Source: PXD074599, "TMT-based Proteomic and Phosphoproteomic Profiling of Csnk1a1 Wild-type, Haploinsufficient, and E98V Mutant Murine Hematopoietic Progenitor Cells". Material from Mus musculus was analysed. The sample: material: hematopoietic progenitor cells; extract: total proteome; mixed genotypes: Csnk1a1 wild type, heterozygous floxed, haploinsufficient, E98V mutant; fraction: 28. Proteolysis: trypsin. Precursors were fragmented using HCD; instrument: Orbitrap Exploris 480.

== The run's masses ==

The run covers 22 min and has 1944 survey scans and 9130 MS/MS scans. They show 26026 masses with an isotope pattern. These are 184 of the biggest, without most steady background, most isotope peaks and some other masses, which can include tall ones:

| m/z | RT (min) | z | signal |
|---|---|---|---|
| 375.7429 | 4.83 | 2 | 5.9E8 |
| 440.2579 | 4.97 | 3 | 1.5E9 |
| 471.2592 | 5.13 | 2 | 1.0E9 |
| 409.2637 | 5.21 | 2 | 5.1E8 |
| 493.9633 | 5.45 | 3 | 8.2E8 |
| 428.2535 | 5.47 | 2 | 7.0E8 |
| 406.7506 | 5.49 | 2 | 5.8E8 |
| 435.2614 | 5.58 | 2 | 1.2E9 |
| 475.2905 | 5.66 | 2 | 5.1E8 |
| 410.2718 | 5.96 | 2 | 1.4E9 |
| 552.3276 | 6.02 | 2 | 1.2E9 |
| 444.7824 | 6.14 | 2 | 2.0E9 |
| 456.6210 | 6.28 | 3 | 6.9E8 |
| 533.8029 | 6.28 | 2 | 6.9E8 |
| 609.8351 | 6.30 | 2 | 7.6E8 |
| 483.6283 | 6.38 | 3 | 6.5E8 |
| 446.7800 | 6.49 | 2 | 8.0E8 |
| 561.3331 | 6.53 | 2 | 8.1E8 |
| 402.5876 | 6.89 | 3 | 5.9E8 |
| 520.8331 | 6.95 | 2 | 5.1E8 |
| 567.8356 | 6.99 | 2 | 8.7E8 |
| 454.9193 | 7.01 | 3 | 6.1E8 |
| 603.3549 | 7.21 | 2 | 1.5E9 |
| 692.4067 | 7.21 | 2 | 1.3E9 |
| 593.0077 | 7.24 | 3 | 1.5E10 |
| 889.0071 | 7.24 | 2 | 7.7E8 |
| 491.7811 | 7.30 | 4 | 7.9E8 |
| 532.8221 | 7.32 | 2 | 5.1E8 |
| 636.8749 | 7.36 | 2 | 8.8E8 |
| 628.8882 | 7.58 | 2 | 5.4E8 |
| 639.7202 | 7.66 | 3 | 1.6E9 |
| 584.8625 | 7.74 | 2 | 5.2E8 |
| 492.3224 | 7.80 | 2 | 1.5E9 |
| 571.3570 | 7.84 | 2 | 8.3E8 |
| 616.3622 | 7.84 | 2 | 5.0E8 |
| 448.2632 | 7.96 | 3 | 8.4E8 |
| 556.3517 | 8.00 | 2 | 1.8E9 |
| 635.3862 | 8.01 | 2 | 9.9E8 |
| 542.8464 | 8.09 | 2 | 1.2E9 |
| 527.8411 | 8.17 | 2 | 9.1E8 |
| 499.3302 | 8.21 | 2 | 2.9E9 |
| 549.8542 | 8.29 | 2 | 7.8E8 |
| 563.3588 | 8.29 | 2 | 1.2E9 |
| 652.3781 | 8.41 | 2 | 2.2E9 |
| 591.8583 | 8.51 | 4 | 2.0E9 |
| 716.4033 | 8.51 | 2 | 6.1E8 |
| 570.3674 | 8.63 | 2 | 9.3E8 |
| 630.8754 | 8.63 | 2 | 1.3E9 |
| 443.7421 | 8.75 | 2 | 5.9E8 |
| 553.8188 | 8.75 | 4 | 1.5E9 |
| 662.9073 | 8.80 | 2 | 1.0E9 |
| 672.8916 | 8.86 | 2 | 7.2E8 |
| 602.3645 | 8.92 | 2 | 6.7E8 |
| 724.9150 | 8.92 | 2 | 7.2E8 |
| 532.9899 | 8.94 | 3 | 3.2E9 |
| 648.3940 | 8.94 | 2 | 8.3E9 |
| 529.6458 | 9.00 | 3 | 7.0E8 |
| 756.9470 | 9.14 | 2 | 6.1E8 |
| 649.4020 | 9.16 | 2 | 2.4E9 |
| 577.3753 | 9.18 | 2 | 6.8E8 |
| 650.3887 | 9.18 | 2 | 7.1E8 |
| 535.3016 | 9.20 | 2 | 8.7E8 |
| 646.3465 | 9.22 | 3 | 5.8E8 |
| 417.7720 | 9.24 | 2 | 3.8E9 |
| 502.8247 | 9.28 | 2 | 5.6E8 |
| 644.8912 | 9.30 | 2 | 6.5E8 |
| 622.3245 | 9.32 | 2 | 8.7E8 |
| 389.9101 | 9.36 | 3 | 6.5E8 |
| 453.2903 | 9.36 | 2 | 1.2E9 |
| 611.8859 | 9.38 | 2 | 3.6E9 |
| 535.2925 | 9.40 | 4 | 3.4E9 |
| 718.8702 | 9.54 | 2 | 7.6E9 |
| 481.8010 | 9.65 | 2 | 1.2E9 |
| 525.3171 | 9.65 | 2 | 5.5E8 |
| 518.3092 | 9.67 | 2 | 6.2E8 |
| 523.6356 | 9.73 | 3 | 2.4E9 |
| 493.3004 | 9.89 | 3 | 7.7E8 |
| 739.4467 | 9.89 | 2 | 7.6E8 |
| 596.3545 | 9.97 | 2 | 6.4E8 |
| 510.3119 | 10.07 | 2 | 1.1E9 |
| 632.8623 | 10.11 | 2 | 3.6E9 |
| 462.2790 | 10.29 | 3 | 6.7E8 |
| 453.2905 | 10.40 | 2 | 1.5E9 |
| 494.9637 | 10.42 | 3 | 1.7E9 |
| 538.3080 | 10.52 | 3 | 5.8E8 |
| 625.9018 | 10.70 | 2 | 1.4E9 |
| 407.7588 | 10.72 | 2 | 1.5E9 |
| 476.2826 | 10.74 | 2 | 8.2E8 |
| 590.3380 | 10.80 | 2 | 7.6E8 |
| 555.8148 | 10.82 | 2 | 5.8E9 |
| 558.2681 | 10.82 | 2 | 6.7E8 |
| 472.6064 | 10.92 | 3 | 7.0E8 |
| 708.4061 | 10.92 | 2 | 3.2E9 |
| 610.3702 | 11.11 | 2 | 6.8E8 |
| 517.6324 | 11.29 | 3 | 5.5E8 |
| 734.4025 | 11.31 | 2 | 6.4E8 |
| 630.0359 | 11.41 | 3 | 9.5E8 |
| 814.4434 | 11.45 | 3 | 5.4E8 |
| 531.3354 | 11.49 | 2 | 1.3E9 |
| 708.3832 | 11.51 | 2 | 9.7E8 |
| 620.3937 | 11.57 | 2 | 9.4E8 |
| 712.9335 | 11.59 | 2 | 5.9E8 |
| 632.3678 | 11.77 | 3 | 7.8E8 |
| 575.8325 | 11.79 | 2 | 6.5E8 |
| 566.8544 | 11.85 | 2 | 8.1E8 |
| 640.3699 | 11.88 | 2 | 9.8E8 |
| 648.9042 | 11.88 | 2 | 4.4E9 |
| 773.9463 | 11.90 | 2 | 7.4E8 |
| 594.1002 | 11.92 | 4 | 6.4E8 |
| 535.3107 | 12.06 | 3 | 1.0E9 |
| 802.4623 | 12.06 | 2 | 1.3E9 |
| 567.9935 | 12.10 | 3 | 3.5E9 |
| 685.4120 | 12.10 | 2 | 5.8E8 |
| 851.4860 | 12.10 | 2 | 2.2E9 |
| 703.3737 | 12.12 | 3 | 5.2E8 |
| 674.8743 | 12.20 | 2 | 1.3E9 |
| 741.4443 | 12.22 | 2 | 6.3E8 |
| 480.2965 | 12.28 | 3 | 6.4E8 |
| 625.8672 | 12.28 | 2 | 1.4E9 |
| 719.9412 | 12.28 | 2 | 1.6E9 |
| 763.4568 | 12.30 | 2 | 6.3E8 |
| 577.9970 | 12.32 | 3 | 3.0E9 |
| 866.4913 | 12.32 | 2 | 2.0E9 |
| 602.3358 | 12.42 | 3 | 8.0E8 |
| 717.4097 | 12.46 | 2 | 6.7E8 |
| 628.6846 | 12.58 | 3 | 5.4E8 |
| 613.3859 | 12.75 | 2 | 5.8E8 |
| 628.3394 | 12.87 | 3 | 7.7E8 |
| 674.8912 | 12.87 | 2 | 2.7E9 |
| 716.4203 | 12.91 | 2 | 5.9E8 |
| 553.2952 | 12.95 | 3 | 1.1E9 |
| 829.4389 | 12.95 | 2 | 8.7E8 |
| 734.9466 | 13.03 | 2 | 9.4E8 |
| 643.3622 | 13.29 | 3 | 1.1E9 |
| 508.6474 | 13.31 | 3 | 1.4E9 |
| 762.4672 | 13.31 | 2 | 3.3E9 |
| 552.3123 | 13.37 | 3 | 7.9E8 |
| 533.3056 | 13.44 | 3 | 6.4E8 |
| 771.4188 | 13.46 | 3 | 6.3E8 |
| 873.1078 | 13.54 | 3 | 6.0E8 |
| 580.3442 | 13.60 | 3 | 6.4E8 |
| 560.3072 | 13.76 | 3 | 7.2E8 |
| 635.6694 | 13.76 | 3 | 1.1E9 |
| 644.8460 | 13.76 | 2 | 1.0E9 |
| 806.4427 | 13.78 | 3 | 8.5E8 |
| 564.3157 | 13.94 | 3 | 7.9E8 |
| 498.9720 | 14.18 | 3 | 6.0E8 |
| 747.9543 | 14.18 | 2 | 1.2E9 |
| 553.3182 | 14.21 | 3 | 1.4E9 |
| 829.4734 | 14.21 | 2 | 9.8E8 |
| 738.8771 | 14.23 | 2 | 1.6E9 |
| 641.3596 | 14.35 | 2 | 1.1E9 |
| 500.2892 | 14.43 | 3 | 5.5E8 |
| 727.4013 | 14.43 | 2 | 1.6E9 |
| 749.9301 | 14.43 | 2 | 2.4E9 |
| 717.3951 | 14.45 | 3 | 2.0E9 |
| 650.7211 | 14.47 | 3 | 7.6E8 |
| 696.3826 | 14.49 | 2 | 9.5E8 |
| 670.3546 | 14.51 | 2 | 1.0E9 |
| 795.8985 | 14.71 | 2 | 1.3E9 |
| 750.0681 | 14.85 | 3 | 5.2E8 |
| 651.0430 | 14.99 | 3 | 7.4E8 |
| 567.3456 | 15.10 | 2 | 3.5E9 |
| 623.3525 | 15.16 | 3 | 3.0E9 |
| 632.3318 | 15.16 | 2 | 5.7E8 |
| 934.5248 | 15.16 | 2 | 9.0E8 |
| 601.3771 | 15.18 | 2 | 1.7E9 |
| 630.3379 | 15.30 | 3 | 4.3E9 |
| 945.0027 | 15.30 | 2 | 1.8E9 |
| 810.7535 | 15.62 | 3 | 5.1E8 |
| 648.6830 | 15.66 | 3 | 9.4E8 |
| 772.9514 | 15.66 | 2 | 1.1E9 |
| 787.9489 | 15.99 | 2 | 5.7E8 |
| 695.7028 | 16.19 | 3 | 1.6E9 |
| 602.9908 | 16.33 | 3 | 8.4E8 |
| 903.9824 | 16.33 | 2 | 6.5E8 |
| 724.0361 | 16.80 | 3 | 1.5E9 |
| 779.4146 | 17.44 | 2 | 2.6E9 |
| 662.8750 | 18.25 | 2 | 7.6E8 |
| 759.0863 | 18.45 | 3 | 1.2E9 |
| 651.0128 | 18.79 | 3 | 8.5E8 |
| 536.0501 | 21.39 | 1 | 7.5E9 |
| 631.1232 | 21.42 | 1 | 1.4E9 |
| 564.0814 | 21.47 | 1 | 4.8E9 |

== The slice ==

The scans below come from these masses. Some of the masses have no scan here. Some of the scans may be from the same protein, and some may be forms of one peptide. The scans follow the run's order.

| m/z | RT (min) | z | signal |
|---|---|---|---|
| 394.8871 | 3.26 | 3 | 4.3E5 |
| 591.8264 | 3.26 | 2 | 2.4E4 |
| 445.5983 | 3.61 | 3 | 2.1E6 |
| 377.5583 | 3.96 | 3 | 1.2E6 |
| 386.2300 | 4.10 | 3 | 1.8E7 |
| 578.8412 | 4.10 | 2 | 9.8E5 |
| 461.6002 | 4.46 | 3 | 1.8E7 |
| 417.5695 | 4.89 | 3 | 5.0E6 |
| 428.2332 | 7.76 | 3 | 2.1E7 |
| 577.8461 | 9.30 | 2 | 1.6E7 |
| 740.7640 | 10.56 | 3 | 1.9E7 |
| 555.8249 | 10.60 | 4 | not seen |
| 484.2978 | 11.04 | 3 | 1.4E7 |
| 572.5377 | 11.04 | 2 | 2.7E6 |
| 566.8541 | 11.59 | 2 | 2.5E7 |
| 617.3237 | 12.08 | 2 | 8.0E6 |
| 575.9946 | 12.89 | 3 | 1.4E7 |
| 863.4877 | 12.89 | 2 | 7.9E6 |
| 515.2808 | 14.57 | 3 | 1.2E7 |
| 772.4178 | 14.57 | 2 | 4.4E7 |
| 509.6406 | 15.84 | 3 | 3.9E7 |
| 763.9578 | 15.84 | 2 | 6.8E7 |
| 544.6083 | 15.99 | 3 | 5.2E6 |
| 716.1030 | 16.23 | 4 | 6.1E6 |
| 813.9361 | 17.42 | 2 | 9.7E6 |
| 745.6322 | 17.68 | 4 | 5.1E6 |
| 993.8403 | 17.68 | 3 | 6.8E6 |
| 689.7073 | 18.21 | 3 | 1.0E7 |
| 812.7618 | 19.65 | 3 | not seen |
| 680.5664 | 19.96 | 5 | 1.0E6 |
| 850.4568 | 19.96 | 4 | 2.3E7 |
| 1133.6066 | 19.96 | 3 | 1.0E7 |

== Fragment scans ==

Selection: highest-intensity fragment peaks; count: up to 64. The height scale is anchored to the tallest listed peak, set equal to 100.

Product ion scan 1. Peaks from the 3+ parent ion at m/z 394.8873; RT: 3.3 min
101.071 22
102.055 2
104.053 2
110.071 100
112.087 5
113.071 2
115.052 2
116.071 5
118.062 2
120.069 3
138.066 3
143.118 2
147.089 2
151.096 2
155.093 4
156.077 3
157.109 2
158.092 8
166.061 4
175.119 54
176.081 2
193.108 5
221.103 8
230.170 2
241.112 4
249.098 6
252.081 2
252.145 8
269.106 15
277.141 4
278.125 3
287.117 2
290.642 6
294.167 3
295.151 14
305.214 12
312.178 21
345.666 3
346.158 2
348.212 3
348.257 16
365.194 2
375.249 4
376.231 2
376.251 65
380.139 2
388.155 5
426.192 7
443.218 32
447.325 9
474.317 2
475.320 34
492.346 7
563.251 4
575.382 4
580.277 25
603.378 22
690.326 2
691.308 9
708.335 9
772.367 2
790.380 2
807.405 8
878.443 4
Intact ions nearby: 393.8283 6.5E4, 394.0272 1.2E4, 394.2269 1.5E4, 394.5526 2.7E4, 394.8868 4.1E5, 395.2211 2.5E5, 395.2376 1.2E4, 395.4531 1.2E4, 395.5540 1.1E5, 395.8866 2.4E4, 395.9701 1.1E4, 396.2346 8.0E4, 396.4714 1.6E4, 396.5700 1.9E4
Peptide matches:
1. (+304.21)-AVQHMHR: firm, 99%
Source protein: Cyclin-G-associated kinase (Gak, Q99KY4)
Peak identities: 101.071 immonium Q | 104.053 immonium M | 110.071 immonium H | 112.087 immonium R-17 | 157.109 y1-18 | 158.092 y1-17 | 175.119 y1 | 241.112 internal HM-28 | 269.106 internal HM | 290.642 y4^2 | 294.167 y2-18 | 295.151 y2-17 | 305.214 cleaved tag | 312.178 y2 | 346.158 y5-17^2 | 348.257 a1 | 365.194 internal VQH | 376.251 b1 | 426.192 y3-17 | 443.218 y3 | 447.325 a2 | 475.320 b2 | 563.251 y4-17 | 575.382 a3 | 580.277 y4 | 603.378 b3 | 691.308 y5-17 | 708.335 y5 | 790.380 y6-17 | 807.405 y6

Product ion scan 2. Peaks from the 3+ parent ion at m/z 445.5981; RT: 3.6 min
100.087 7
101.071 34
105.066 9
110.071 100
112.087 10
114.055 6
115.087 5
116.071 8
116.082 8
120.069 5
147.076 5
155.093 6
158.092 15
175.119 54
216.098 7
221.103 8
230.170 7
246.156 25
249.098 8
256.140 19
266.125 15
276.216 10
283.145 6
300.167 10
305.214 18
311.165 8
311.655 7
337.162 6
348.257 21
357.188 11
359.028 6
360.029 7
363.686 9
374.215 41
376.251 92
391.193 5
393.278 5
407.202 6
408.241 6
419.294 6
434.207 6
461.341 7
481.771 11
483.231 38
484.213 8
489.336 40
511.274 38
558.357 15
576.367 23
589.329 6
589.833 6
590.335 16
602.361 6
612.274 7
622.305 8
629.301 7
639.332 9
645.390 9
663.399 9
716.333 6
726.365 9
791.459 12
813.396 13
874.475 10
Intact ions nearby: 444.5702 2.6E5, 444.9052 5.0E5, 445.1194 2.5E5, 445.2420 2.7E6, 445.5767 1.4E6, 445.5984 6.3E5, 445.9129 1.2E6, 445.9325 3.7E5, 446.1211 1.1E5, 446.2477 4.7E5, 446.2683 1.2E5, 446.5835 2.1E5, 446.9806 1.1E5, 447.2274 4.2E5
Peptide matches:
1. (+304.21)-RSANTQVVR: good, 90%
Source protein: Rho GTPase-activating protein 1 (Arhgap1, Q5FWK3)
Peak identities: 101.071 immonium Q | 112.087 immonium R-17 | 158.092 y1-17 | 175.119 y1 | 305.214 cleaved tag | 481.771 b6^2 | 602.361 y5 | 874.475 y8

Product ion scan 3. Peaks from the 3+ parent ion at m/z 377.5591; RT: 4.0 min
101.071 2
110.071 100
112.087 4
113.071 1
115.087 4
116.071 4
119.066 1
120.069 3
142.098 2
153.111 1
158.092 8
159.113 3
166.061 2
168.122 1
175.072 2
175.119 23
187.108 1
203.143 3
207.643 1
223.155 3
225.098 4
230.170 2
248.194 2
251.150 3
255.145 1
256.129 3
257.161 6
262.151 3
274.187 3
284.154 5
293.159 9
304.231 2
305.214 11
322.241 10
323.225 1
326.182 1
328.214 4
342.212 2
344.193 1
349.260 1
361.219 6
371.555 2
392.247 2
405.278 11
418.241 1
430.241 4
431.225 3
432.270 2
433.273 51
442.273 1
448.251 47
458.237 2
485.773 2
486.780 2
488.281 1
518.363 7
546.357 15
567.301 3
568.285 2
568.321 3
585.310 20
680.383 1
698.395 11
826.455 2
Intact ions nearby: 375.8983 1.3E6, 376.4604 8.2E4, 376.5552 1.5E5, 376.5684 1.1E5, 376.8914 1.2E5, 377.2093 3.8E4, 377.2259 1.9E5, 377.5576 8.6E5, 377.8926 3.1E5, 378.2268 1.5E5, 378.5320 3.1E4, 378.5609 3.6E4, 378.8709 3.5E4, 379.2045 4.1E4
Peptide matches:
1. (+304.21)-QLHSSVR: firm, 99%
Source protein: ARF GTPase-activating protein GIT1 (Git1, Q68FF6) (or a close relative)
Peak identities: 101.071 immonium Q | 110.071 immonium H | 112.087 immonium R-17 | 158.092 y1-17 | 159.113 internal SV-28 | 175.072 internal SS | 175.119 y1 | 187.108 internal SV | 223.155 internal LH-28 | 225.098 internal HS | 251.150 internal LH | 257.161 y2-17 | 274.187 y2 | 284.154 y5-18^2 | 293.159 y5^2 | 305.214 cleaved tag | 342.212 b3^2 | 344.193 y3-17 | 361.219 y3 | 371.555 prec-18^3 | 405.278 a1 | 430.241 y4-18 | 431.225 y4-17 | 433.273 b1 | 448.251 y4 | 518.363 a2 | 546.357 b2 | 567.301 y5-18 | 568.285 y5-17 | 585.310 y5 | 680.383 y6-18 | 698.395 y6

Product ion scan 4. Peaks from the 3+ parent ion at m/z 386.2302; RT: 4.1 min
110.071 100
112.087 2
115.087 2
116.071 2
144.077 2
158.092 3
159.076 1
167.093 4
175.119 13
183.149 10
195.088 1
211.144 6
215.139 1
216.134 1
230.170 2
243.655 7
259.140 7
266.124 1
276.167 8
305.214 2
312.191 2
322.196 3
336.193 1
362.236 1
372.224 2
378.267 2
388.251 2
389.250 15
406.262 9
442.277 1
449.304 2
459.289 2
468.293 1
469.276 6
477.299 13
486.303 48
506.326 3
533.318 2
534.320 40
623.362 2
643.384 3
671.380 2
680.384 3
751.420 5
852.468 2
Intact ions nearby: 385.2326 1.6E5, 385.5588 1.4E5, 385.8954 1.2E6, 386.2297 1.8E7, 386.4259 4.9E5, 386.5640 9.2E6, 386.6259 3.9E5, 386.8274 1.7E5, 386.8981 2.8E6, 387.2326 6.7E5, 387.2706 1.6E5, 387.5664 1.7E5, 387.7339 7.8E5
Peptide matches:
1. (+304.21)-TAGHPLTR: firm, 99%
Source protein: Tyrosine-protein phosphatase non-receptor type 7 (Ptpn7, Q8BUM3)
Peak identities: 110.071 immonium H | 112.087 immonium R-17 | 158.092 y1-17 | 167.093 internal GH-28 | 175.119 y1 | 183.149 internal PL-28 | 195.088 internal GH | 211.144 internal PL | 215.139 internal LT | 243.655 y4^2 | 259.140 y2-17 | 266.124 internal AGH | 276.167 y2 | 305.214 cleaved tag | 312.191 internal PLT | 336.193 b4^2 | 372.224 y3-17 | 378.267 a1 | 389.250 y3 | 406.262 b1 | 449.304 a2 | 459.289 b2-18 | 468.293 y4-18 | 469.276 y4-17 | 477.299 b2 | 486.303 y4 | 506.326 a3 | 534.320 b3 | 623.362 y5 | 643.384 a4 | 671.380 b4 | 680.384 y6 | 751.420 y7

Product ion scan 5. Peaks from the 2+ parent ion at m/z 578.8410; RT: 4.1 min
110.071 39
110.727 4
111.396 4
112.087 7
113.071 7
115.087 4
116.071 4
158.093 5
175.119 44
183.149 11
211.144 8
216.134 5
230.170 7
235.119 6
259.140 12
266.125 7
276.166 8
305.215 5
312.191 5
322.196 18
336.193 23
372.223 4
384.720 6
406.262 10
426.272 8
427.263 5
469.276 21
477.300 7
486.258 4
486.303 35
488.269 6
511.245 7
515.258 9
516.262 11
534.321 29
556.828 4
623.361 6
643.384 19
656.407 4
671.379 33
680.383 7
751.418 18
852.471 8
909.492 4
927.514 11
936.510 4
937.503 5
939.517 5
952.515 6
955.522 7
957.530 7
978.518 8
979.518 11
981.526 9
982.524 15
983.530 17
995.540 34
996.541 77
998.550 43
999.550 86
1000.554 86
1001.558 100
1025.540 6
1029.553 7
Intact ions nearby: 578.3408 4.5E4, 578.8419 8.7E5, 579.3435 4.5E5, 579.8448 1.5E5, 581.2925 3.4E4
Same neutral mass as scan 4, in a different charge state and at about the same time. Recurring here: scan 4's b4, b4^2, y1, y2, y4, y5, y6 and y7.
Peptide matches:
1. (+304.21)-TAGHPLTR: firm, 99%
Source protein: Tyrosine-protein phosphatase non-receptor type 7 (Ptpn7, Q8BUM3)
Peak identities: 110.071 immonium H | 112.087 immonium R-17 | 158.093 y1-17 | 175.119 y1 | 259.140 y2-17 | 266.125 internal AGH | 276.166 y2 | 305.215 cleaved tag | 312.191 internal PLT | 336.193 b4^2 | 372.223 y3-17 | 384.720 b5^2 | 406.262 b1 | 469.276 y4-17 | 477.300 b2 | 486.303 y4 | 534.321 b3 | 623.361 y5 | 643.384 a4 | 671.379 b4 | 680.383 y6 | 751.418 y7

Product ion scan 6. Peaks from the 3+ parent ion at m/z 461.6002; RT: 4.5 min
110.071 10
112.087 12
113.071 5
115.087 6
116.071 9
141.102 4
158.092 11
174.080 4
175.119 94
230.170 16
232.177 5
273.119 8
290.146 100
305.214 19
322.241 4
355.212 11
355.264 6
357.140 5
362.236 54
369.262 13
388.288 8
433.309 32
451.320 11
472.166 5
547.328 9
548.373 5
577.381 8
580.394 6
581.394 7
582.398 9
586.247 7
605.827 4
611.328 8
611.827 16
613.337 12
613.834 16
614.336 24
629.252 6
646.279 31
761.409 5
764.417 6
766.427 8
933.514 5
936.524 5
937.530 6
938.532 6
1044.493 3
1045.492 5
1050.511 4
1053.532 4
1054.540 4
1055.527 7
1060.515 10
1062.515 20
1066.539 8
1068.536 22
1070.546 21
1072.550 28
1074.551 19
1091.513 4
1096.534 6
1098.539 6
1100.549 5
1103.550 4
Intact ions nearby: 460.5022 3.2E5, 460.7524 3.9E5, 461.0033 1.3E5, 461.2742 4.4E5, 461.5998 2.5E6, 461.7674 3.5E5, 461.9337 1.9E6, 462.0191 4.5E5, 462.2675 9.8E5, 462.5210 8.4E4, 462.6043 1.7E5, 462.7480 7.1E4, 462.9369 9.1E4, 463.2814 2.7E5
Peptide matches:
1. (+304.21)-K(+304.21)PSGDDR: good, 85%
Source protein: Interleukin-1 receptor-associated kinase 4 (Irak4, Q8R4K2)
Peak identities: 112.087 immonium R-17 | 158.092 y1-17 | 175.119 y1 | 273.119 y2-17 | 290.146 y2 | 305.214 cleaved tag | 357.140 internal PSGD | 369.262 b1^2 | 472.166 internal PSGDD | 547.328 b5^2 | 629.252 y6-17 | 646.279 y6

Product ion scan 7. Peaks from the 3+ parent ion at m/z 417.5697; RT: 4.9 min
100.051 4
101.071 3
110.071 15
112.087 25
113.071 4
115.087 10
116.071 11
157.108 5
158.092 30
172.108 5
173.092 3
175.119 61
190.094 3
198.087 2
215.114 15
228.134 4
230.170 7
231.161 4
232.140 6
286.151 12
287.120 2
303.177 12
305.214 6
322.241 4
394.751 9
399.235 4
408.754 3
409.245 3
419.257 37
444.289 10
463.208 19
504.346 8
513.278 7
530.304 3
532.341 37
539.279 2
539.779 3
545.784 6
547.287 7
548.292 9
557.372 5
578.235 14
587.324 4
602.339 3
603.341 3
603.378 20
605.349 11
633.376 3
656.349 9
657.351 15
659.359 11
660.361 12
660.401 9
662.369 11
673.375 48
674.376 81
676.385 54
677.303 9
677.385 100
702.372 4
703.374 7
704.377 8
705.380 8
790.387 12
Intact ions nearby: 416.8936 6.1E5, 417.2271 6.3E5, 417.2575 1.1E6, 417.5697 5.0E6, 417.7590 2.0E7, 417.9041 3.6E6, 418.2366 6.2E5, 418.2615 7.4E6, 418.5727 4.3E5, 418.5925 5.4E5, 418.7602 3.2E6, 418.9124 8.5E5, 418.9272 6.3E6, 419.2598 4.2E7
Peptide matches:
1. (+304.21)-RLVDC(+57.02)QR: firm, 99%
Source protein: DNA repair protein RAD50 (Rad50, P70388)
Peak identities: 101.071 immonium Q | 112.087 immonium R-17 | 157.108 y1-18 | 158.092 y1-17 | 175.119 y1 | 231.161 b1^2 | 286.151 y2-17 | 303.177 y2 | 305.214 cleaved tag | 394.751 b4^2 | 463.208 y3 | 557.372 b2-17 | 578.235 y4 | 677.303 y5 | 790.387 y6

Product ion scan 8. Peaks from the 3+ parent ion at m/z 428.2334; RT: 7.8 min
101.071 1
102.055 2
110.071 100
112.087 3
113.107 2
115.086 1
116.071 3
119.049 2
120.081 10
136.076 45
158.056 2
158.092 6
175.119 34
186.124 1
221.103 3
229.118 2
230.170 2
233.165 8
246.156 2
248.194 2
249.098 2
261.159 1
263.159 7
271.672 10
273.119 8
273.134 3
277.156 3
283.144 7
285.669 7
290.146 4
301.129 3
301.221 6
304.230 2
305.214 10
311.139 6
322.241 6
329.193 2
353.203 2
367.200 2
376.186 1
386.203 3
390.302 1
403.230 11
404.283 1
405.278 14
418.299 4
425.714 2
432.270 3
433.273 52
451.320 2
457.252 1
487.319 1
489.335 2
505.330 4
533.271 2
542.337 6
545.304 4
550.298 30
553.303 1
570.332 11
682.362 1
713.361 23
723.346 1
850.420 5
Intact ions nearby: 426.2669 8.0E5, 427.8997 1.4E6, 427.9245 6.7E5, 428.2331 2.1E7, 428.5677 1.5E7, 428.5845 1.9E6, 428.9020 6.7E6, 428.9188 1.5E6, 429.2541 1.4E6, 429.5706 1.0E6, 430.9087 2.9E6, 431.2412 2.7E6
Peptide matches:
1. (+304.21)-QHYFIDR: firm, 99%
Source protein: BTB/POZ domain-containing protein KCTD15 (Kctd15, Q8K0E1) (or a close relative)
Peak identities: 101.071 immonium Q | 110.071 immonium H | 112.087 immonium R-17 | 120.081 immonium F | 136.076 immonium Y | 158.092 y1-17 | 175.119 y1 | 229.118 internal ID | 233.165 internal FI-28 | 261.159 internal FI | 273.119 y2-17 | 273.134 internal HY-28 | 277.156 b2-17^2 | 283.144 internal YF-28 | 285.669 b2^2 | 290.146 y2 | 301.129 internal HY | 305.214 cleaved tag | 311.139 internal YF | 367.200 b3^2 | 376.186 internal FID | 386.203 y3-17 | 403.230 y3 | 405.278 a1 | 425.714 y6^2 | 433.273 b1 | 533.271 y4-17 | 542.337 a2 | 550.298 y4 | 553.303 b2-17 | 570.332 b2 | 713.361 y5 | 850.420 y6

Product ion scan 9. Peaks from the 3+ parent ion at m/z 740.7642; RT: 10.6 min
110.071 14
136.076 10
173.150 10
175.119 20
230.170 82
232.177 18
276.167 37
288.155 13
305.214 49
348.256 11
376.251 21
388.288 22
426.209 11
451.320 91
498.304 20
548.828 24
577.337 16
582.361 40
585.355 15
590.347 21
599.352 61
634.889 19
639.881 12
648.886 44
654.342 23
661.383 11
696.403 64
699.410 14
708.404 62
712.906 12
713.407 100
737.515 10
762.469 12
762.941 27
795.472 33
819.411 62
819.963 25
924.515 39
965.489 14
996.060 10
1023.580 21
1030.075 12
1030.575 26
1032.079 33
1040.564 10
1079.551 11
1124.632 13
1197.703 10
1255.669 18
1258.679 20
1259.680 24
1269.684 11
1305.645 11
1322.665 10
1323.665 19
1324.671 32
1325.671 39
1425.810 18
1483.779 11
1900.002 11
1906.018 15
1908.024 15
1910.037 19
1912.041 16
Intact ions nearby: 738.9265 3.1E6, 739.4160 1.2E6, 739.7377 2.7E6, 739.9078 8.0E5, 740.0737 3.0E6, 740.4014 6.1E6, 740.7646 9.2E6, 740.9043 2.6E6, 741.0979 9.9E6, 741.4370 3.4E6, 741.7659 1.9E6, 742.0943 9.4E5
Peptide matches:
1. (+304.21)-K(+304.21)EETTVEVNMK(+304.21): firm, 99%
Source protein: ATP-dependent RNA helicase DHX29 (Dhx29, Q6PGC1)
Peak identities: 305.214 cleaved tag | 451.320 y1 | 498.304 b3^2 | 548.828 b4^2 | 582.361 y2 | 590.347 b5-18^2 | 599.352 b5^2 | 639.881 b6-18^2 | 648.886 b6^2 | 696.403 y3 | 713.407 b7^2 | 737.515 b1 | 762.941 b8^2 | 795.472 y4 | 819.963 b9^2 | 924.515 y5 | 1023.580 y6 | 1124.632 y7 | 1197.703 b5 | 1425.810 b7

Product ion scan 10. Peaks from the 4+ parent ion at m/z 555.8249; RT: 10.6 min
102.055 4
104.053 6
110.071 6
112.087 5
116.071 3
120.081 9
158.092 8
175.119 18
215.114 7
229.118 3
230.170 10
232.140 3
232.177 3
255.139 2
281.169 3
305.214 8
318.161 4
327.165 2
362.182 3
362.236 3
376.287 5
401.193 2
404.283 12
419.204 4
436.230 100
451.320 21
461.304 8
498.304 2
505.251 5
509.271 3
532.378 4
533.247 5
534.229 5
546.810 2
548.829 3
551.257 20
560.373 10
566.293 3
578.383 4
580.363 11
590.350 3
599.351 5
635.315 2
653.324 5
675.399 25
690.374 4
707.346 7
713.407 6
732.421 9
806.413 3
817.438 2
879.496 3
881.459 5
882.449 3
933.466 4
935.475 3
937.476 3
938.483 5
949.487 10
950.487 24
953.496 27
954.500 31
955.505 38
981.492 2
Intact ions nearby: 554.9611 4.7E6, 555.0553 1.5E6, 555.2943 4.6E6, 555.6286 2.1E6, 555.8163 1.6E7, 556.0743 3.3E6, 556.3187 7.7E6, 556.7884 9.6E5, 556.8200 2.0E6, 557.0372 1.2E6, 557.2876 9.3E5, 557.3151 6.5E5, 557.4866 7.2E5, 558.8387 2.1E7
The same neutral mass as scan 9, at another charge and at about the same time. The peaks in common include scan 9's b3^2, b4^2, b5^2, b7^2 and y1.
Peptide matches:
1. (+304.21)-K(+304.21)EETTVEVNMK(+304.21): good, 90%
Source protein: ATP-dependent RNA helicase DHX29 (Dhx29, Q6PGC1)
Peak identities: 102.055 immonium E | 104.053 immonium M | 305.214 cleaved tag | 451.320 y1 | 498.304 b3^2 | 548.829 b4^2 | 590.350 b5-18^2 | 599.351 b5^2 | 713.407 b7^2

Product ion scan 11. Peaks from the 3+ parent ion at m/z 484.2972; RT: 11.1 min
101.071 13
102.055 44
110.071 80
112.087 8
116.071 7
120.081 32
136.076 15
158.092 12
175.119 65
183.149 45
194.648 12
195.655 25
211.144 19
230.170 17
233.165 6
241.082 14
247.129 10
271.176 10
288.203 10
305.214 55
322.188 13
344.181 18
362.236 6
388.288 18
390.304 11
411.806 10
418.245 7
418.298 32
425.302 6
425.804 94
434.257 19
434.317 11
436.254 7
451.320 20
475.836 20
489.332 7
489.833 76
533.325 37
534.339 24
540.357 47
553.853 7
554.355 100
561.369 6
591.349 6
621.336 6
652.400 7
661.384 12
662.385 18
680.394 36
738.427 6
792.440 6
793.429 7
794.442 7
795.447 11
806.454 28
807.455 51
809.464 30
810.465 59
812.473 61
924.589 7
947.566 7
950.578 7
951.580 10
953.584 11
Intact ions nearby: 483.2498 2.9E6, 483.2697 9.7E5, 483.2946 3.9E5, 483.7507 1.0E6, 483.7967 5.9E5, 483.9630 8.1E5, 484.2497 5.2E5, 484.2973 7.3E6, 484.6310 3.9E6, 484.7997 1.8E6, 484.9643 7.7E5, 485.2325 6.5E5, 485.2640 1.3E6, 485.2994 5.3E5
Peptide matches:
1. (+304.21)-IK(+304.21)QEPLD: fair, 65%
2. (+304.21)-IK(+304.21)QEPID: speculative, 10%
3. (+304.21)-LK(+304.21)QEPLD: speculative, 10%
Leucine and isoleucine cannot be told apart here.
Source protein: BTB/POZ domain-containing protein KCTD15 (Kctd15, Q8K0E1) (or a close relative)
Peak identities (first sequence): 101.071 immonium Q | 102.055 immonium E | 247.129 y2 | 305.214 cleaved tag | 344.181 y3 | 390.304 a1 | 418.298 b1 | 425.804 b2^2 | 489.833 b3^2 | 554.355 b4^2

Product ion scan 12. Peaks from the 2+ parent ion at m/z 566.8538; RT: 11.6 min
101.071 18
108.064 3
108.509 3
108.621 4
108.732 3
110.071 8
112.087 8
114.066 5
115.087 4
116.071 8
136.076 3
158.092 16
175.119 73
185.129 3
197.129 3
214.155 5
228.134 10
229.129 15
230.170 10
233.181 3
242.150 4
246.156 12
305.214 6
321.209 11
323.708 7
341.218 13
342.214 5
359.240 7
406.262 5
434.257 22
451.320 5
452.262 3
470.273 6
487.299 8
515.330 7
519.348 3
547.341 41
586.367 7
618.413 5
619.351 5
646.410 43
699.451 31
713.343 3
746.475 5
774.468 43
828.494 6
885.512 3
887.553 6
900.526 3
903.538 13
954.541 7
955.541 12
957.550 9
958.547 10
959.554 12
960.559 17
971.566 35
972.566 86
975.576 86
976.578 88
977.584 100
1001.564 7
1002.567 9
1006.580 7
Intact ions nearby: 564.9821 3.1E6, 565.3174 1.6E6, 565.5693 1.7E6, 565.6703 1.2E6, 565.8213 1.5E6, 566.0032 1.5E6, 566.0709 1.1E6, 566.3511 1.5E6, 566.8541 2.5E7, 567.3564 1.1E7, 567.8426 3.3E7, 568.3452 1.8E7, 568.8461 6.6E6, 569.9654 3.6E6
Peptide matches:
1. (+304.21)-ELVQIAR: firm, 99%
Source protein: Proline-serine-threonine phosphatase-interacting protein 1 (Pstpip1, P97814)
Peak identities: 101.071 immonium Q | 112.087 immonium R-17 | 158.092 y1-17 | 175.119 y1 | 229.129 y2-17 | 246.156 y2 | 305.214 cleaved tag | 341.218 internal LVQ | 342.214 y3-17 | 359.240 y3 | 406.262 a1 | 434.257 b1 | 470.273 y4-17 | 487.299 y4 | 519.348 a2 | 547.341 b2 | 586.367 y5 | 618.413 a3 | 646.410 b3 | 699.451 y6 | 746.475 a4 | 774.468 b4 | 887.553 b5

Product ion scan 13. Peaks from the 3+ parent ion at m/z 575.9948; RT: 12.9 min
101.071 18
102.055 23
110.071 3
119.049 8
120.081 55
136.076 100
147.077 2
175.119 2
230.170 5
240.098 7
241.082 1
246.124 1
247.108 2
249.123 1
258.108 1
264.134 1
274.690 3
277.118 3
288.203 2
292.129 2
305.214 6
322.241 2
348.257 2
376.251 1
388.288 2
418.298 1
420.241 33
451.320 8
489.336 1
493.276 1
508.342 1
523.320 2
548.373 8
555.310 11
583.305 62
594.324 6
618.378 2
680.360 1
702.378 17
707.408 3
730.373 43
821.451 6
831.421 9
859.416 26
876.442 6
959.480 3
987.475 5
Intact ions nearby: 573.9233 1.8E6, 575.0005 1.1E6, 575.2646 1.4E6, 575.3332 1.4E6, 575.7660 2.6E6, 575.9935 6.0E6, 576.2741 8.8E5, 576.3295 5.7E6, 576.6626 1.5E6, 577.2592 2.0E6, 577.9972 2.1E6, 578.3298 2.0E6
Peptide matches:
1. (+304.21)-MGTLNVEEPK(+304.21): good, 90%
Source protein: Tudor domain-containing protein 3 (Tdrd3, Q91W18)
Peak identities: 102.055 immonium E | 274.690 y2^2 | 305.214 cleaved tag | 451.320 y1 | 493.276 b2 | 548.373 y2 | 594.324 b3 | 707.408 b4 | 821.451 b5

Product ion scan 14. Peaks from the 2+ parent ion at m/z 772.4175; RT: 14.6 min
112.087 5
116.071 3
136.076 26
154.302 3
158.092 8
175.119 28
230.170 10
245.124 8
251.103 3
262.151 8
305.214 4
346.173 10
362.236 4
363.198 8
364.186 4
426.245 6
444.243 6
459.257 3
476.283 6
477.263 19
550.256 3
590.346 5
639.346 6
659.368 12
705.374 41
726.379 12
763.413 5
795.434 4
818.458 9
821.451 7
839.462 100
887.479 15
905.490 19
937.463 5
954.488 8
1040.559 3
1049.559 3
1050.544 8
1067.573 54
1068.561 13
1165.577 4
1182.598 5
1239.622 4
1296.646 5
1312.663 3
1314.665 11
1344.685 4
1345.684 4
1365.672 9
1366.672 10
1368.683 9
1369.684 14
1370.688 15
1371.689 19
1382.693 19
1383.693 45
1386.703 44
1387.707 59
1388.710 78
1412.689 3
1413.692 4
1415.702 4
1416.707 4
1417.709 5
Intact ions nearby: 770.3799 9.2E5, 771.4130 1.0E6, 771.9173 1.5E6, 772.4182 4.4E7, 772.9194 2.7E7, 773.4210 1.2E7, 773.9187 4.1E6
Peptide matches:
1. (+304.21)-GDLDISYITSR: firm, 99%
Source protein: Cyclin-G-associated kinase (Gak, Q99KY4)
Peak identities: 112.087 immonium R-17 | 136.076 immonium Y | 158.092 y1-17 | 175.119 y1 | 245.124 y2-17 | 251.103 internal SY | 262.151 y2 | 305.214 cleaved tag | 346.173 y3-17 | 362.236 b1 | 363.198 y3 | 364.186 internal ISY | 459.257 b2-18 | 476.283 y4 | 477.263 b2 | 590.346 b3 | 639.346 y5 | 705.374 b4 | 726.379 y6 | 763.413 prec-18^2 | 818.458 b5 | 821.451 y7-18 | 839.462 y7 | 887.479 b6-18 | 905.490 b6 | 937.463 y8-17 | 954.488 y8 | 1040.559 a7 | 1049.559 y9-18 | 1050.544 b7-18 | 1067.573 y9 | 1068.561 b7 | 1165.577 y10-17 | 1182.598 y10

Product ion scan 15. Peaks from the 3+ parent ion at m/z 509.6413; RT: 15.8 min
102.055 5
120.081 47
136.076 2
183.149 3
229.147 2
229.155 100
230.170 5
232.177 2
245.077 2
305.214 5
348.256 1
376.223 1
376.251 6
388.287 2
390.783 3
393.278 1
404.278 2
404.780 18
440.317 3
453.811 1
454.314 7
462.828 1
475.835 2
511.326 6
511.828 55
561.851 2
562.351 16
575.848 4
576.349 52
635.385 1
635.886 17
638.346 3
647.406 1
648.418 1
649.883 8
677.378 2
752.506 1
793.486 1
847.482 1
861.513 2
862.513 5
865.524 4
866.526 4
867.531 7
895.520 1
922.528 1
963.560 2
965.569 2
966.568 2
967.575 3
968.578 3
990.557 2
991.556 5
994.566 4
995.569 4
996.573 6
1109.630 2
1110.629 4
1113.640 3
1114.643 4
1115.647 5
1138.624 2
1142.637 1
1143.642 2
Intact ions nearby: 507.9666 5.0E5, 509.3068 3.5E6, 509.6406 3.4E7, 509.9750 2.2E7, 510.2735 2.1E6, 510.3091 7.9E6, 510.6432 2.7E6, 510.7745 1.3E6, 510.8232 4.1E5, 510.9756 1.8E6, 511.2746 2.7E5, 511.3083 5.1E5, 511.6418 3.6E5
Peptide matches:
1. (+304.21)-AK(+304.21)VDEFPL: firm, 98%
Source protein: Large ribosomal subunit protein uL16-like (Rpl10l, P86048) (or a close relative)
Peak identities: 102.055 immonium E | 120.081 immonium F | 229.155 y2 | 245.077 internal DE | 305.214 cleaved tag | 348.256 a1 | 376.223 y3 | 376.251 b1 | 404.780 b2^2 | 454.314 b3^2 | 511.828 b4^2 | 576.349 b5^2 | 647.406 internal K(+304.21)VD | 649.883 b6^2

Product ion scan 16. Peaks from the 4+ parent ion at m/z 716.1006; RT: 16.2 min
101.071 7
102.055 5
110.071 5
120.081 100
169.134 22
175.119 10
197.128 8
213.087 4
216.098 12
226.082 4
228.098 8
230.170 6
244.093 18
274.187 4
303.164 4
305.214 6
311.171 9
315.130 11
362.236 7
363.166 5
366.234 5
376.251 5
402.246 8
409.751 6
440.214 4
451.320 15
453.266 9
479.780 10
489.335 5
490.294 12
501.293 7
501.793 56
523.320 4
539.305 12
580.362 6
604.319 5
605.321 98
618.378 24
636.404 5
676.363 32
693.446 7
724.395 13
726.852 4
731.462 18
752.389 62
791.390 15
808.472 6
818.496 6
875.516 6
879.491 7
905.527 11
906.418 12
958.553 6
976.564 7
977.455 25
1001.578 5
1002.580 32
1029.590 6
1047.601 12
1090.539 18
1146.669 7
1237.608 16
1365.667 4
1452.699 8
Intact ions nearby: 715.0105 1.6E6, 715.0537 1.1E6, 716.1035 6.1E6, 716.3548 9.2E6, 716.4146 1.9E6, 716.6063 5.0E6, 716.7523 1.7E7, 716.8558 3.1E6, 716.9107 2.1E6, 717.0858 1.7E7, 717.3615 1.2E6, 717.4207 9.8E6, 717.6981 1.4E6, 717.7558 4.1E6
Peptide matches:
1. (+304.21)-GQDFPVNEAFSQFLADDHHQVR: firm, 99%
Source protein: Serine-protein kinase ATM (Atm, Q62388)
Peak identities: 101.071 immonium Q | 102.055 immonium E | 110.071 immonium H | 120.081 immonium F | 169.134 internal PV-28 | 175.119 y1 | 197.128 internal PV | 216.098 internal SQ | 244.093 internal QD | 274.187 y2 | 305.214 cleaved tag | 311.171 internal PVN | 315.130 internal NEA | 362.236 b1 | 363.166 internal FSQ | 402.246 y3 | 440.214 internal PVNE | 490.294 b2 | 539.305 y4 | 605.321 b3 | 676.363 y5 | 724.395 a4 | 726.852 y12^2 | 752.389 b4 | 791.390 y6 | 906.418 y7 | 977.455 y8 | 1090.539 y9 | 1237.608 y10 | 1365.667 y11 | 1452.699 y12

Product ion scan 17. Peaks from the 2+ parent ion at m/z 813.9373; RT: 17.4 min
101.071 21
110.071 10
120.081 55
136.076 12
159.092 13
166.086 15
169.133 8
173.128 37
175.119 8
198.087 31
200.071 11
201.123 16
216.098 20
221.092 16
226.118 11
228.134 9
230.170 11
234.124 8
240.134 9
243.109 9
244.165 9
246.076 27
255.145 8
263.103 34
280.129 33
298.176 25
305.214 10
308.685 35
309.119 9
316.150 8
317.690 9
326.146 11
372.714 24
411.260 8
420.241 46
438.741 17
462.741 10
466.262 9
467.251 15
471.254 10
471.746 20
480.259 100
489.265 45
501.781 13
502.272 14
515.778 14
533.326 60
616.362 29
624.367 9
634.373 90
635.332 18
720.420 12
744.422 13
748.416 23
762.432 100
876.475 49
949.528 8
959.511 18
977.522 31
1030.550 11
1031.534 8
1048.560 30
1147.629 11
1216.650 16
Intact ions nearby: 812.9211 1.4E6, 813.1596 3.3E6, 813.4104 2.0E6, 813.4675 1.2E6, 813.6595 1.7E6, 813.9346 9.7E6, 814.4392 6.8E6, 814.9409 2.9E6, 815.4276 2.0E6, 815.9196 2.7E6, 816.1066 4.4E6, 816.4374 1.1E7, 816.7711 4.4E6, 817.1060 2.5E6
Peptide matches: no peptide assigned

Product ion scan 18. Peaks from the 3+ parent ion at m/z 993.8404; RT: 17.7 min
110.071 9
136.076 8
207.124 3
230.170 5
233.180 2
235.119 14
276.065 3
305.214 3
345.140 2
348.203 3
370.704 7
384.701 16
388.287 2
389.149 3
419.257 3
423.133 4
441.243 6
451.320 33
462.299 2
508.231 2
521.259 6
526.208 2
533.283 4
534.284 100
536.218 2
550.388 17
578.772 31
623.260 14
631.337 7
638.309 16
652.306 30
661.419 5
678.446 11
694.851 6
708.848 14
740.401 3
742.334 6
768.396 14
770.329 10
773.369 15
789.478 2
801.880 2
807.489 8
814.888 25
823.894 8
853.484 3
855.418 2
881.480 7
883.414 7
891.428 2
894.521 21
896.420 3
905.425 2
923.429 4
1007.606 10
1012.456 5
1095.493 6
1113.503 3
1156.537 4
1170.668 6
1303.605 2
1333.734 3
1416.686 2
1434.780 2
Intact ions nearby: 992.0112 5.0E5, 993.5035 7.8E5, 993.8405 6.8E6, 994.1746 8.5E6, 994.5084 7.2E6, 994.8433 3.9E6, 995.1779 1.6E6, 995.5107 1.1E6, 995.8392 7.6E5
Peptide matches:
1. (+304.21)-NDPHLC(+57.02)DFIETYYLSEQVK(+304.21): firm, 99%
Source protein: Ferritin heavy chain (Fth1, P09528)
Peak identities: 110.071 immonium H | 136.076 immonium Y | 207.124 internal PH-28 | 235.119 internal PH | 276.065 internal C(+57.02)D | 305.214 cleaved tag | 345.140 internal SEQ | 348.203 internal PHL | 384.701 b4^2 | 389.149 internal LC(+57.02)D | 419.257 b1 | 423.133 internal C(+57.02)DF | 441.243 b5^2 | 451.320 y1 | 508.231 internal PHLC(+57.02) | 521.259 b6^2 | 526.208 internal HLC(+57.02)D | 534.284 b2 | 536.218 internal LC(+57.02)DF | 550.388 y2 | 578.772 b7^2 | 623.260 internal PHLC(+57.02)D | 631.337 b3 | 652.306 b8^2 | 661.419 y3-17 | 678.446 y3 | 708.848 b9^2 | 740.401 a4 | 768.396 b4 | 770.329 internal PHLC(+57.02)DF | 773.369 b10^2 | 789.478 y4-18 | 807.489 y4 | 814.888 b11-18^2 | 823.894 b11^2 | 853.484 a5 | 881.480 b5 | 894.521 y5 | 896.420 b12-18^2 | 905.425 b12^2 | 1007.606 y6 | 1156.537 b7 | 1170.668 y7 | 1303.605 b8 | 1333.734 y8 | 1416.686 b9 | 1434.780 y9

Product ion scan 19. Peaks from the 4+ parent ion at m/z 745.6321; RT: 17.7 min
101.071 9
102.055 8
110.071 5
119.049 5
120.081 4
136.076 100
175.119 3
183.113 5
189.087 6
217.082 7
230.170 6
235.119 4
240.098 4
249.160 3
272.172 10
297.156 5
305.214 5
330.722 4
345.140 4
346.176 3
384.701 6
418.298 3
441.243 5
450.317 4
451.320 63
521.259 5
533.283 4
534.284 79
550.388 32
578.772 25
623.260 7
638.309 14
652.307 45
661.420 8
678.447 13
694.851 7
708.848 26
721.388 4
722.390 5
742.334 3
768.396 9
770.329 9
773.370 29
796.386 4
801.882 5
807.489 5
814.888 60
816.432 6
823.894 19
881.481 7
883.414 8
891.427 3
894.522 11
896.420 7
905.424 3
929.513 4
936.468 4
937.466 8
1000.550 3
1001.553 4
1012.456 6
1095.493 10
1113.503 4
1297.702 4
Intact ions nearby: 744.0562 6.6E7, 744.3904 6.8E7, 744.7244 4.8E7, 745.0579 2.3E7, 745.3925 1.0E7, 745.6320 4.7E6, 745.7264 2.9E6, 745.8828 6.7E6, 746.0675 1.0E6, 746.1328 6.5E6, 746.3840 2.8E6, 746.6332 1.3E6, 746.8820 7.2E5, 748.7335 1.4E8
The same neutral mass as scan 18, at another charge and at about the same time. The peaks in common include scan 18's b10^2, b11^2, b12^2, y1, y2, y3, y4 and y5.
Peptide matches:
1. (+304.21)-NDPHLC(+57.02)DFIETYYLSEQVK(+304.21): firm, 99%
Source protein: Ferritin heavy chain (Fth1, P09528)
Peak identities: 101.071 immonium Q | 102.055 immonium E | 110.071 immonium H | 120.081 immonium F | 136.076 immonium Y | 189.087 internal SE-28 | 217.082 internal SE | 235.119 internal PH | 305.214 cleaved tag | 345.140 internal SEQ | 384.701 b4^2 | 441.243 b5^2 | 451.320 y1 | 521.259 b6^2 | 534.284 b2 | 550.388 y2 | 578.772 b7^2 | 623.260 internal PHLC(+57.02)D | 652.307 b8^2 | 661.420 y3-17 | 678.447 y3 | 708.848 b9^2 | 768.396 b4 | 770.329 internal PHLC(+57.02)DF | 773.370 b10^2 | 807.489 y4 | 814.888 b11-18^2 | 823.894 b11^2 | 881.481 b5 | 894.522 y5 | 896.420 b12-18^2 | 905.424 b12^2

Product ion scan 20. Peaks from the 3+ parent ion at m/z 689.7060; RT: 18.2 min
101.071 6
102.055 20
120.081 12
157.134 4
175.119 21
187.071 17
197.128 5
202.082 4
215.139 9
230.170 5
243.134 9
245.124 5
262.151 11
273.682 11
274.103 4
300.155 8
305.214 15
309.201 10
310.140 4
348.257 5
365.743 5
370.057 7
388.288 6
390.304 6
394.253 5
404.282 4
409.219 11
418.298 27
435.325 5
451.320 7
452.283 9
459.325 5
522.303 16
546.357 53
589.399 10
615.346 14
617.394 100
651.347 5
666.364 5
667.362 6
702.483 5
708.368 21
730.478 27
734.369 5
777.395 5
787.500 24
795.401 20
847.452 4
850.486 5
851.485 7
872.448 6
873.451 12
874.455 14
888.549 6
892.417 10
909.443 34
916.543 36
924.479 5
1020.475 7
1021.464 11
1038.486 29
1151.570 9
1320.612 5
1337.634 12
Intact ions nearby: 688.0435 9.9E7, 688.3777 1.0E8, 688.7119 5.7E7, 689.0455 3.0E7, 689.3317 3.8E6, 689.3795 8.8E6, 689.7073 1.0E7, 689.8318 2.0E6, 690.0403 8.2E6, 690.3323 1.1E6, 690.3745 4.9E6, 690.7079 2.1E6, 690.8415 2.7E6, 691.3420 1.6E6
Peptide matches:
1. (+304.21)-LQAIGELENSGELFSR: firm, 99%
Source protein: Serine-protein kinase ATM (Atm, Q62388)
Peak identities: 101.071 immonium Q | 102.055 immonium E | 120.081 immonium F | 175.119 y1 | 187.071 internal GE | 202.082 internal NS | 215.139 internal EL-28 | 243.134 internal EL | 245.124 y2-17 | 262.151 y2 | 274.103 internal SGE | 300.155 internal IGE | 305.214 cleaved tag | 390.304 a1 | 409.219 y3 | 418.298 b1 | 522.303 y4 | 546.357 b2 | 589.399 a3 | 617.394 b3 | 651.347 y5 | 702.483 a4 | 708.368 y6 | 730.478 b4 | 777.395 y7-18 | 787.500 b5 | 795.401 y7 | 888.549 a6 | 892.417 y8-17 | 909.443 y8 | 916.543 b6 | 1020.475 y9-18 | 1021.464 y9-17 | 1038.486 y9 | 1151.570 y10 | 1320.612 y12-17 | 1337.634 y12

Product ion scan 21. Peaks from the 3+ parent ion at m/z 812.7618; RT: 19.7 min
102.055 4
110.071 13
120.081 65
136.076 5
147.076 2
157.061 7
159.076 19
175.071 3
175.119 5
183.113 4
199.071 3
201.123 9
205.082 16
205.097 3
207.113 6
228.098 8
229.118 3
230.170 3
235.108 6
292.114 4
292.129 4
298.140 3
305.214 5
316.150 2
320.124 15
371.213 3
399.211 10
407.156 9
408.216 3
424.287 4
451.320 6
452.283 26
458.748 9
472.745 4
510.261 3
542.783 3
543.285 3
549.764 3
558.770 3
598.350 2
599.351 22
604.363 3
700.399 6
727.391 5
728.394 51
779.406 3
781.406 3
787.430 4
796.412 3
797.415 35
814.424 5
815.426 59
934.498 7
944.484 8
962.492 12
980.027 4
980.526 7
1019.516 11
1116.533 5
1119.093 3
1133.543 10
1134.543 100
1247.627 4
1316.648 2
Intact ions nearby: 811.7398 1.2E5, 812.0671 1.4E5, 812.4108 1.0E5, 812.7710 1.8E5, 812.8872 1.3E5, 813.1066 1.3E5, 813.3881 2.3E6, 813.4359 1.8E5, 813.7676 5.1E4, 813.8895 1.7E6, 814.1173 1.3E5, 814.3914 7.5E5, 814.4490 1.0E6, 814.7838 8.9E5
Peptide matches: not identified

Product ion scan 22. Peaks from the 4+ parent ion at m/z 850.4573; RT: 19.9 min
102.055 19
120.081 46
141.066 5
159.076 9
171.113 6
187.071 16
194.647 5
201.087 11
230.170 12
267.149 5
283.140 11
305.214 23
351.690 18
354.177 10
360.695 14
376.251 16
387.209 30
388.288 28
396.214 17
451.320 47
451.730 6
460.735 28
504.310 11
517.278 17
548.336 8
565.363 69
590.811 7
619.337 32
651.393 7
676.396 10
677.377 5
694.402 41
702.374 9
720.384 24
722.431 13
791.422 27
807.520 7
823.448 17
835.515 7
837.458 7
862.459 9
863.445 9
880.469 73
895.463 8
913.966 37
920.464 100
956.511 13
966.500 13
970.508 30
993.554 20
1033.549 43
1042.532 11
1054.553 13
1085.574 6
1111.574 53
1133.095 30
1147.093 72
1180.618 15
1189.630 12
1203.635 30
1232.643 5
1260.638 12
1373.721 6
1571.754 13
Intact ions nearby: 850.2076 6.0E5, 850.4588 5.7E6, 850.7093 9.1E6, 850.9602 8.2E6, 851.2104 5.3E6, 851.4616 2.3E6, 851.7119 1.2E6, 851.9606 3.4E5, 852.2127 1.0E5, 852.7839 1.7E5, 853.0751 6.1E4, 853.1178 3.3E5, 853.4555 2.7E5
Peptide matches:
1. (+304.21)-AQDTAELFFEDVRLPANALLGEENK(+304.21): firm, 99%
Source protein: Long-chain specific acyl-CoA dehydrogenase, mitochondrial (Acadl, P51174)
Peak identities: 102.055 immonium E | 120.081 immonium F | 159.076 internal GE-28 | 171.113 internal LG | 187.071 internal GE | 201.087 internal AE | 283.140 internal PAN | 305.214 cleaved tag | 354.177 internal PANA | 376.251 b1 | 451.320 y1 | 504.310 b2 | 548.336 y2-17 | 565.363 y2 | 619.337 b3 | 676.396 y3-18 | 677.377 y3-17 | 694.402 y3 | 702.374 b4-18 | 720.384 b4 | 791.422 b5 | 823.448 y4 | 862.459 y5-18 | 863.445 y5-17 | 880.469 y5 | 913.966 b13^2 | 920.464 b6 | 970.508 b14^2 | 993.554 y6 | 1033.549 b7 | 1054.553 b16^2 | 1111.574 b17^2 | 1147.093 b18^2 | 1180.618 b8 | 1203.635 b19^2 | 1571.754 b11

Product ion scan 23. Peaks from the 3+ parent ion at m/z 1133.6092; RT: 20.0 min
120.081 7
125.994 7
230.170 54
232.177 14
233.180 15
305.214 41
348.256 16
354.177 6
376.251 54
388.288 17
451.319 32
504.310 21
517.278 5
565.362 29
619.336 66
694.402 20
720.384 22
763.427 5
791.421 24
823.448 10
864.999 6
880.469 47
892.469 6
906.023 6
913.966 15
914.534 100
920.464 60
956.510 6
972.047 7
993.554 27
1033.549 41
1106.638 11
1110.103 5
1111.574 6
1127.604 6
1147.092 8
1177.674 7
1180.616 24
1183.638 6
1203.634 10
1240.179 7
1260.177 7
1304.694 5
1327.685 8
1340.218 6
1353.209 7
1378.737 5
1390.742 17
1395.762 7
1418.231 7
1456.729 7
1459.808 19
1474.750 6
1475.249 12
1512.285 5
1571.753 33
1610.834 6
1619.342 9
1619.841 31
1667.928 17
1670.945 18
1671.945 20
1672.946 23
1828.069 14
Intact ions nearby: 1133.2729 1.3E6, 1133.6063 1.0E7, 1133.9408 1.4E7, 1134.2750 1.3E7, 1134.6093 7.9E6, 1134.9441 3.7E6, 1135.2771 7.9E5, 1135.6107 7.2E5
The same neutral mass as scan 22, in a different charge state and at about the same time. Shared peaks include that scan's b18^2, b19^2, y1, y2, y3, y4, y5 and y6.
Peptide matches:
1. (+304.21)-AQDTAELFFEDVRLPANALLGEENK(+304.21): firm, 99%
Source protein: Long-chain specific acyl-CoA dehydrogenase, mitochondrial (Acadl, P51174)
Peak identities: 120.081 immonium F | 305.214 cleaved tag | 348.256 a1 | 354.177 internal PANA | 376.251 b1 | 451.319 y1 | 504.310 b2 | 565.362 y2 | 619.336 b3 | 694.402 y3 | 720.384 b4 | 763.427 a5 | 791.421 b5 | 823.448 y4 | 864.999 y13^2 | 880.469 y5 | 892.469 a6 | 906.023 y14-17^2 | 913.966 b13^2 | 914.534 y14^2 | 920.464 b6 | 972.047 y15^2 | 993.554 y6 | 1033.549 b7 | 1106.638 y7 | 1110.103 y17^2 | 1111.574 b17^2 | 1127.604 prec-18^3 | 1147.092 b18^2 | 1177.674 y8 | 1180.616 b8 | 1183.638 y18^2 | 1203.634 b19^2 | 1240.179 y19^2 | 1260.177 b20^2 | 1304.694 y20^2 | 1327.685 b9 | 1340.218 y21^2 | 1353.209 b22^2 | 1390.742 y22^2 | 1456.729 b10 | 1459.808 y11 | 1474.750 b24^2 | 1475.249 b24^2 M+1 | 1512.285 y24^2 | 1571.753 b11 | 1828.069 y14

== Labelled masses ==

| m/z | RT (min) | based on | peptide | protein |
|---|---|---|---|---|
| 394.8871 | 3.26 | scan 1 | (+304.21)-AVQHMHR | Gak |
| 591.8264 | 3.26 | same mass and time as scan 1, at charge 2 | (+304.21)-AVQHMHR | Gak |
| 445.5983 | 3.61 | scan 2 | (+304.21)-RSANTQVVR | Arhgap1 |
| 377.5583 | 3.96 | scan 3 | (+304.21)-QLHSSVR | Git1 (or a close relative) |
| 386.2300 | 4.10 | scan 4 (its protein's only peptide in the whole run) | (+304.21)-TAGHPLTR | Ptpn7 (rests on one peptide) |
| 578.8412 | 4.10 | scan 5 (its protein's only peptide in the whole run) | (+304.21)-TAGHPLTR | Ptpn7 (rests on one peptide) |
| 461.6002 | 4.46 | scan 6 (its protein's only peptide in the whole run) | (+304.21)-K(+304.21)PSGDDR | Irak4 (rests on one peptide) |
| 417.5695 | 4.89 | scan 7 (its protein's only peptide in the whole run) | (+304.21)-RLVDC(+57.02)QR | Rad50 (rests on one peptide) |
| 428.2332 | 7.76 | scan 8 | (+304.21)-QHYFIDR | Kctd15 (or a close relative) |
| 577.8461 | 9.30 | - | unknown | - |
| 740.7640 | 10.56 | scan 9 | (+304.21)-K(+304.21)EETTVEVNMK(+304.21) | Dhx29 |
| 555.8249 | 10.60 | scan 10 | (+304.21)-K(+304.21)EETTVEVNMK(+304.21) | Dhx29 |
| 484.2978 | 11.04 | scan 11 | (+304.21)-IK(+304.21)QEPLD (I or L uncertain) | Kctd15 (or a close relative) |
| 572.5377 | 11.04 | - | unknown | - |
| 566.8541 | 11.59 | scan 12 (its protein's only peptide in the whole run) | (+304.21)-ELVQIAR | Pstpip1 (rests on one peptide) |
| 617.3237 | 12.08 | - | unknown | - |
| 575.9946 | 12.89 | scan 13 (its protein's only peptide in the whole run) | (+304.21)-MGTLNVEEPK(+304.21) | Tdrd3 (rests on one peptide) |
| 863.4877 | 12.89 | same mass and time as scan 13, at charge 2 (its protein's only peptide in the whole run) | (+304.21)-MGTLNVEEPK(+304.21) | Tdrd3 (rests on one peptide) |
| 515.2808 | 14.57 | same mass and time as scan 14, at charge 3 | (+304.21)-GDLDISYITSR | Gak |
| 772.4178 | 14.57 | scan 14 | (+304.21)-GDLDISYITSR | Gak |
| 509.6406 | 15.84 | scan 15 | (+304.21)-AK(+304.21)VDEFPL | Rpl10l (or a close relative) |
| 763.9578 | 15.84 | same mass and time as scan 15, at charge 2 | (+304.21)-AK(+304.21)VDEFPL | Rpl10l (or a close relative) |
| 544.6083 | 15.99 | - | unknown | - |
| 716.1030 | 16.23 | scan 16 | (+304.21)-GQDFPVNEAFSQFLADDHHQVR | Atm |
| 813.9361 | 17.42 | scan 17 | unknown | - |
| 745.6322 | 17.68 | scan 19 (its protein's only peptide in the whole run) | (+304.21)-NDPHLC(+57.02)DFIETYYLSEQVK(+304.21) | Fth1 (rests on one peptide) |
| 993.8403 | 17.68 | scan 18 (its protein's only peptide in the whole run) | (+304.21)-NDPHLC(+57.02)DFIETYYLSEQVK(+304.21) | Fth1 (rests on one peptide) |
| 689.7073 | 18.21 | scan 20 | (+304.21)-LQAIGELENSGELFSR | Atm |
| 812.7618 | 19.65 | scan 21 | unknown | - |
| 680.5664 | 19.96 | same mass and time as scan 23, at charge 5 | (+304.21)-AQDTAELFFEDVRLPANALLGEENK(+304.21) | Acadl |
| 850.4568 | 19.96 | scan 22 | (+304.21)-AQDTAELFFEDVRLPANALLGEENK(+304.21) | Acadl |
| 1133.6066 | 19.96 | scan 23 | (+304.21)-AQDTAELFFEDVRLPANALLGEENK(+304.21) | Acadl |

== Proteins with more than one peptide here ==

- Scans 1 and 14: 2 peptides of Cyclin-G-associated kinase (Gak, Q99KY4). These scans cover residues 158-164 and 404-414 of its 1305 residues.
- Scans 8 and 11: 2 peptides of BTB/POZ domain-containing protein KCTD15 (Kctd15, Q8K0E1). These scans cover residues 99-105 and 277-283 of its 283 residues. Each could also come from a close relative.
- Scans 16 and 20: 2 peptides of Serine-protein kinase ATM (Atm, Q62388). These scans cover residues 1067-1088 and 2185-2200 of its 3066 residues.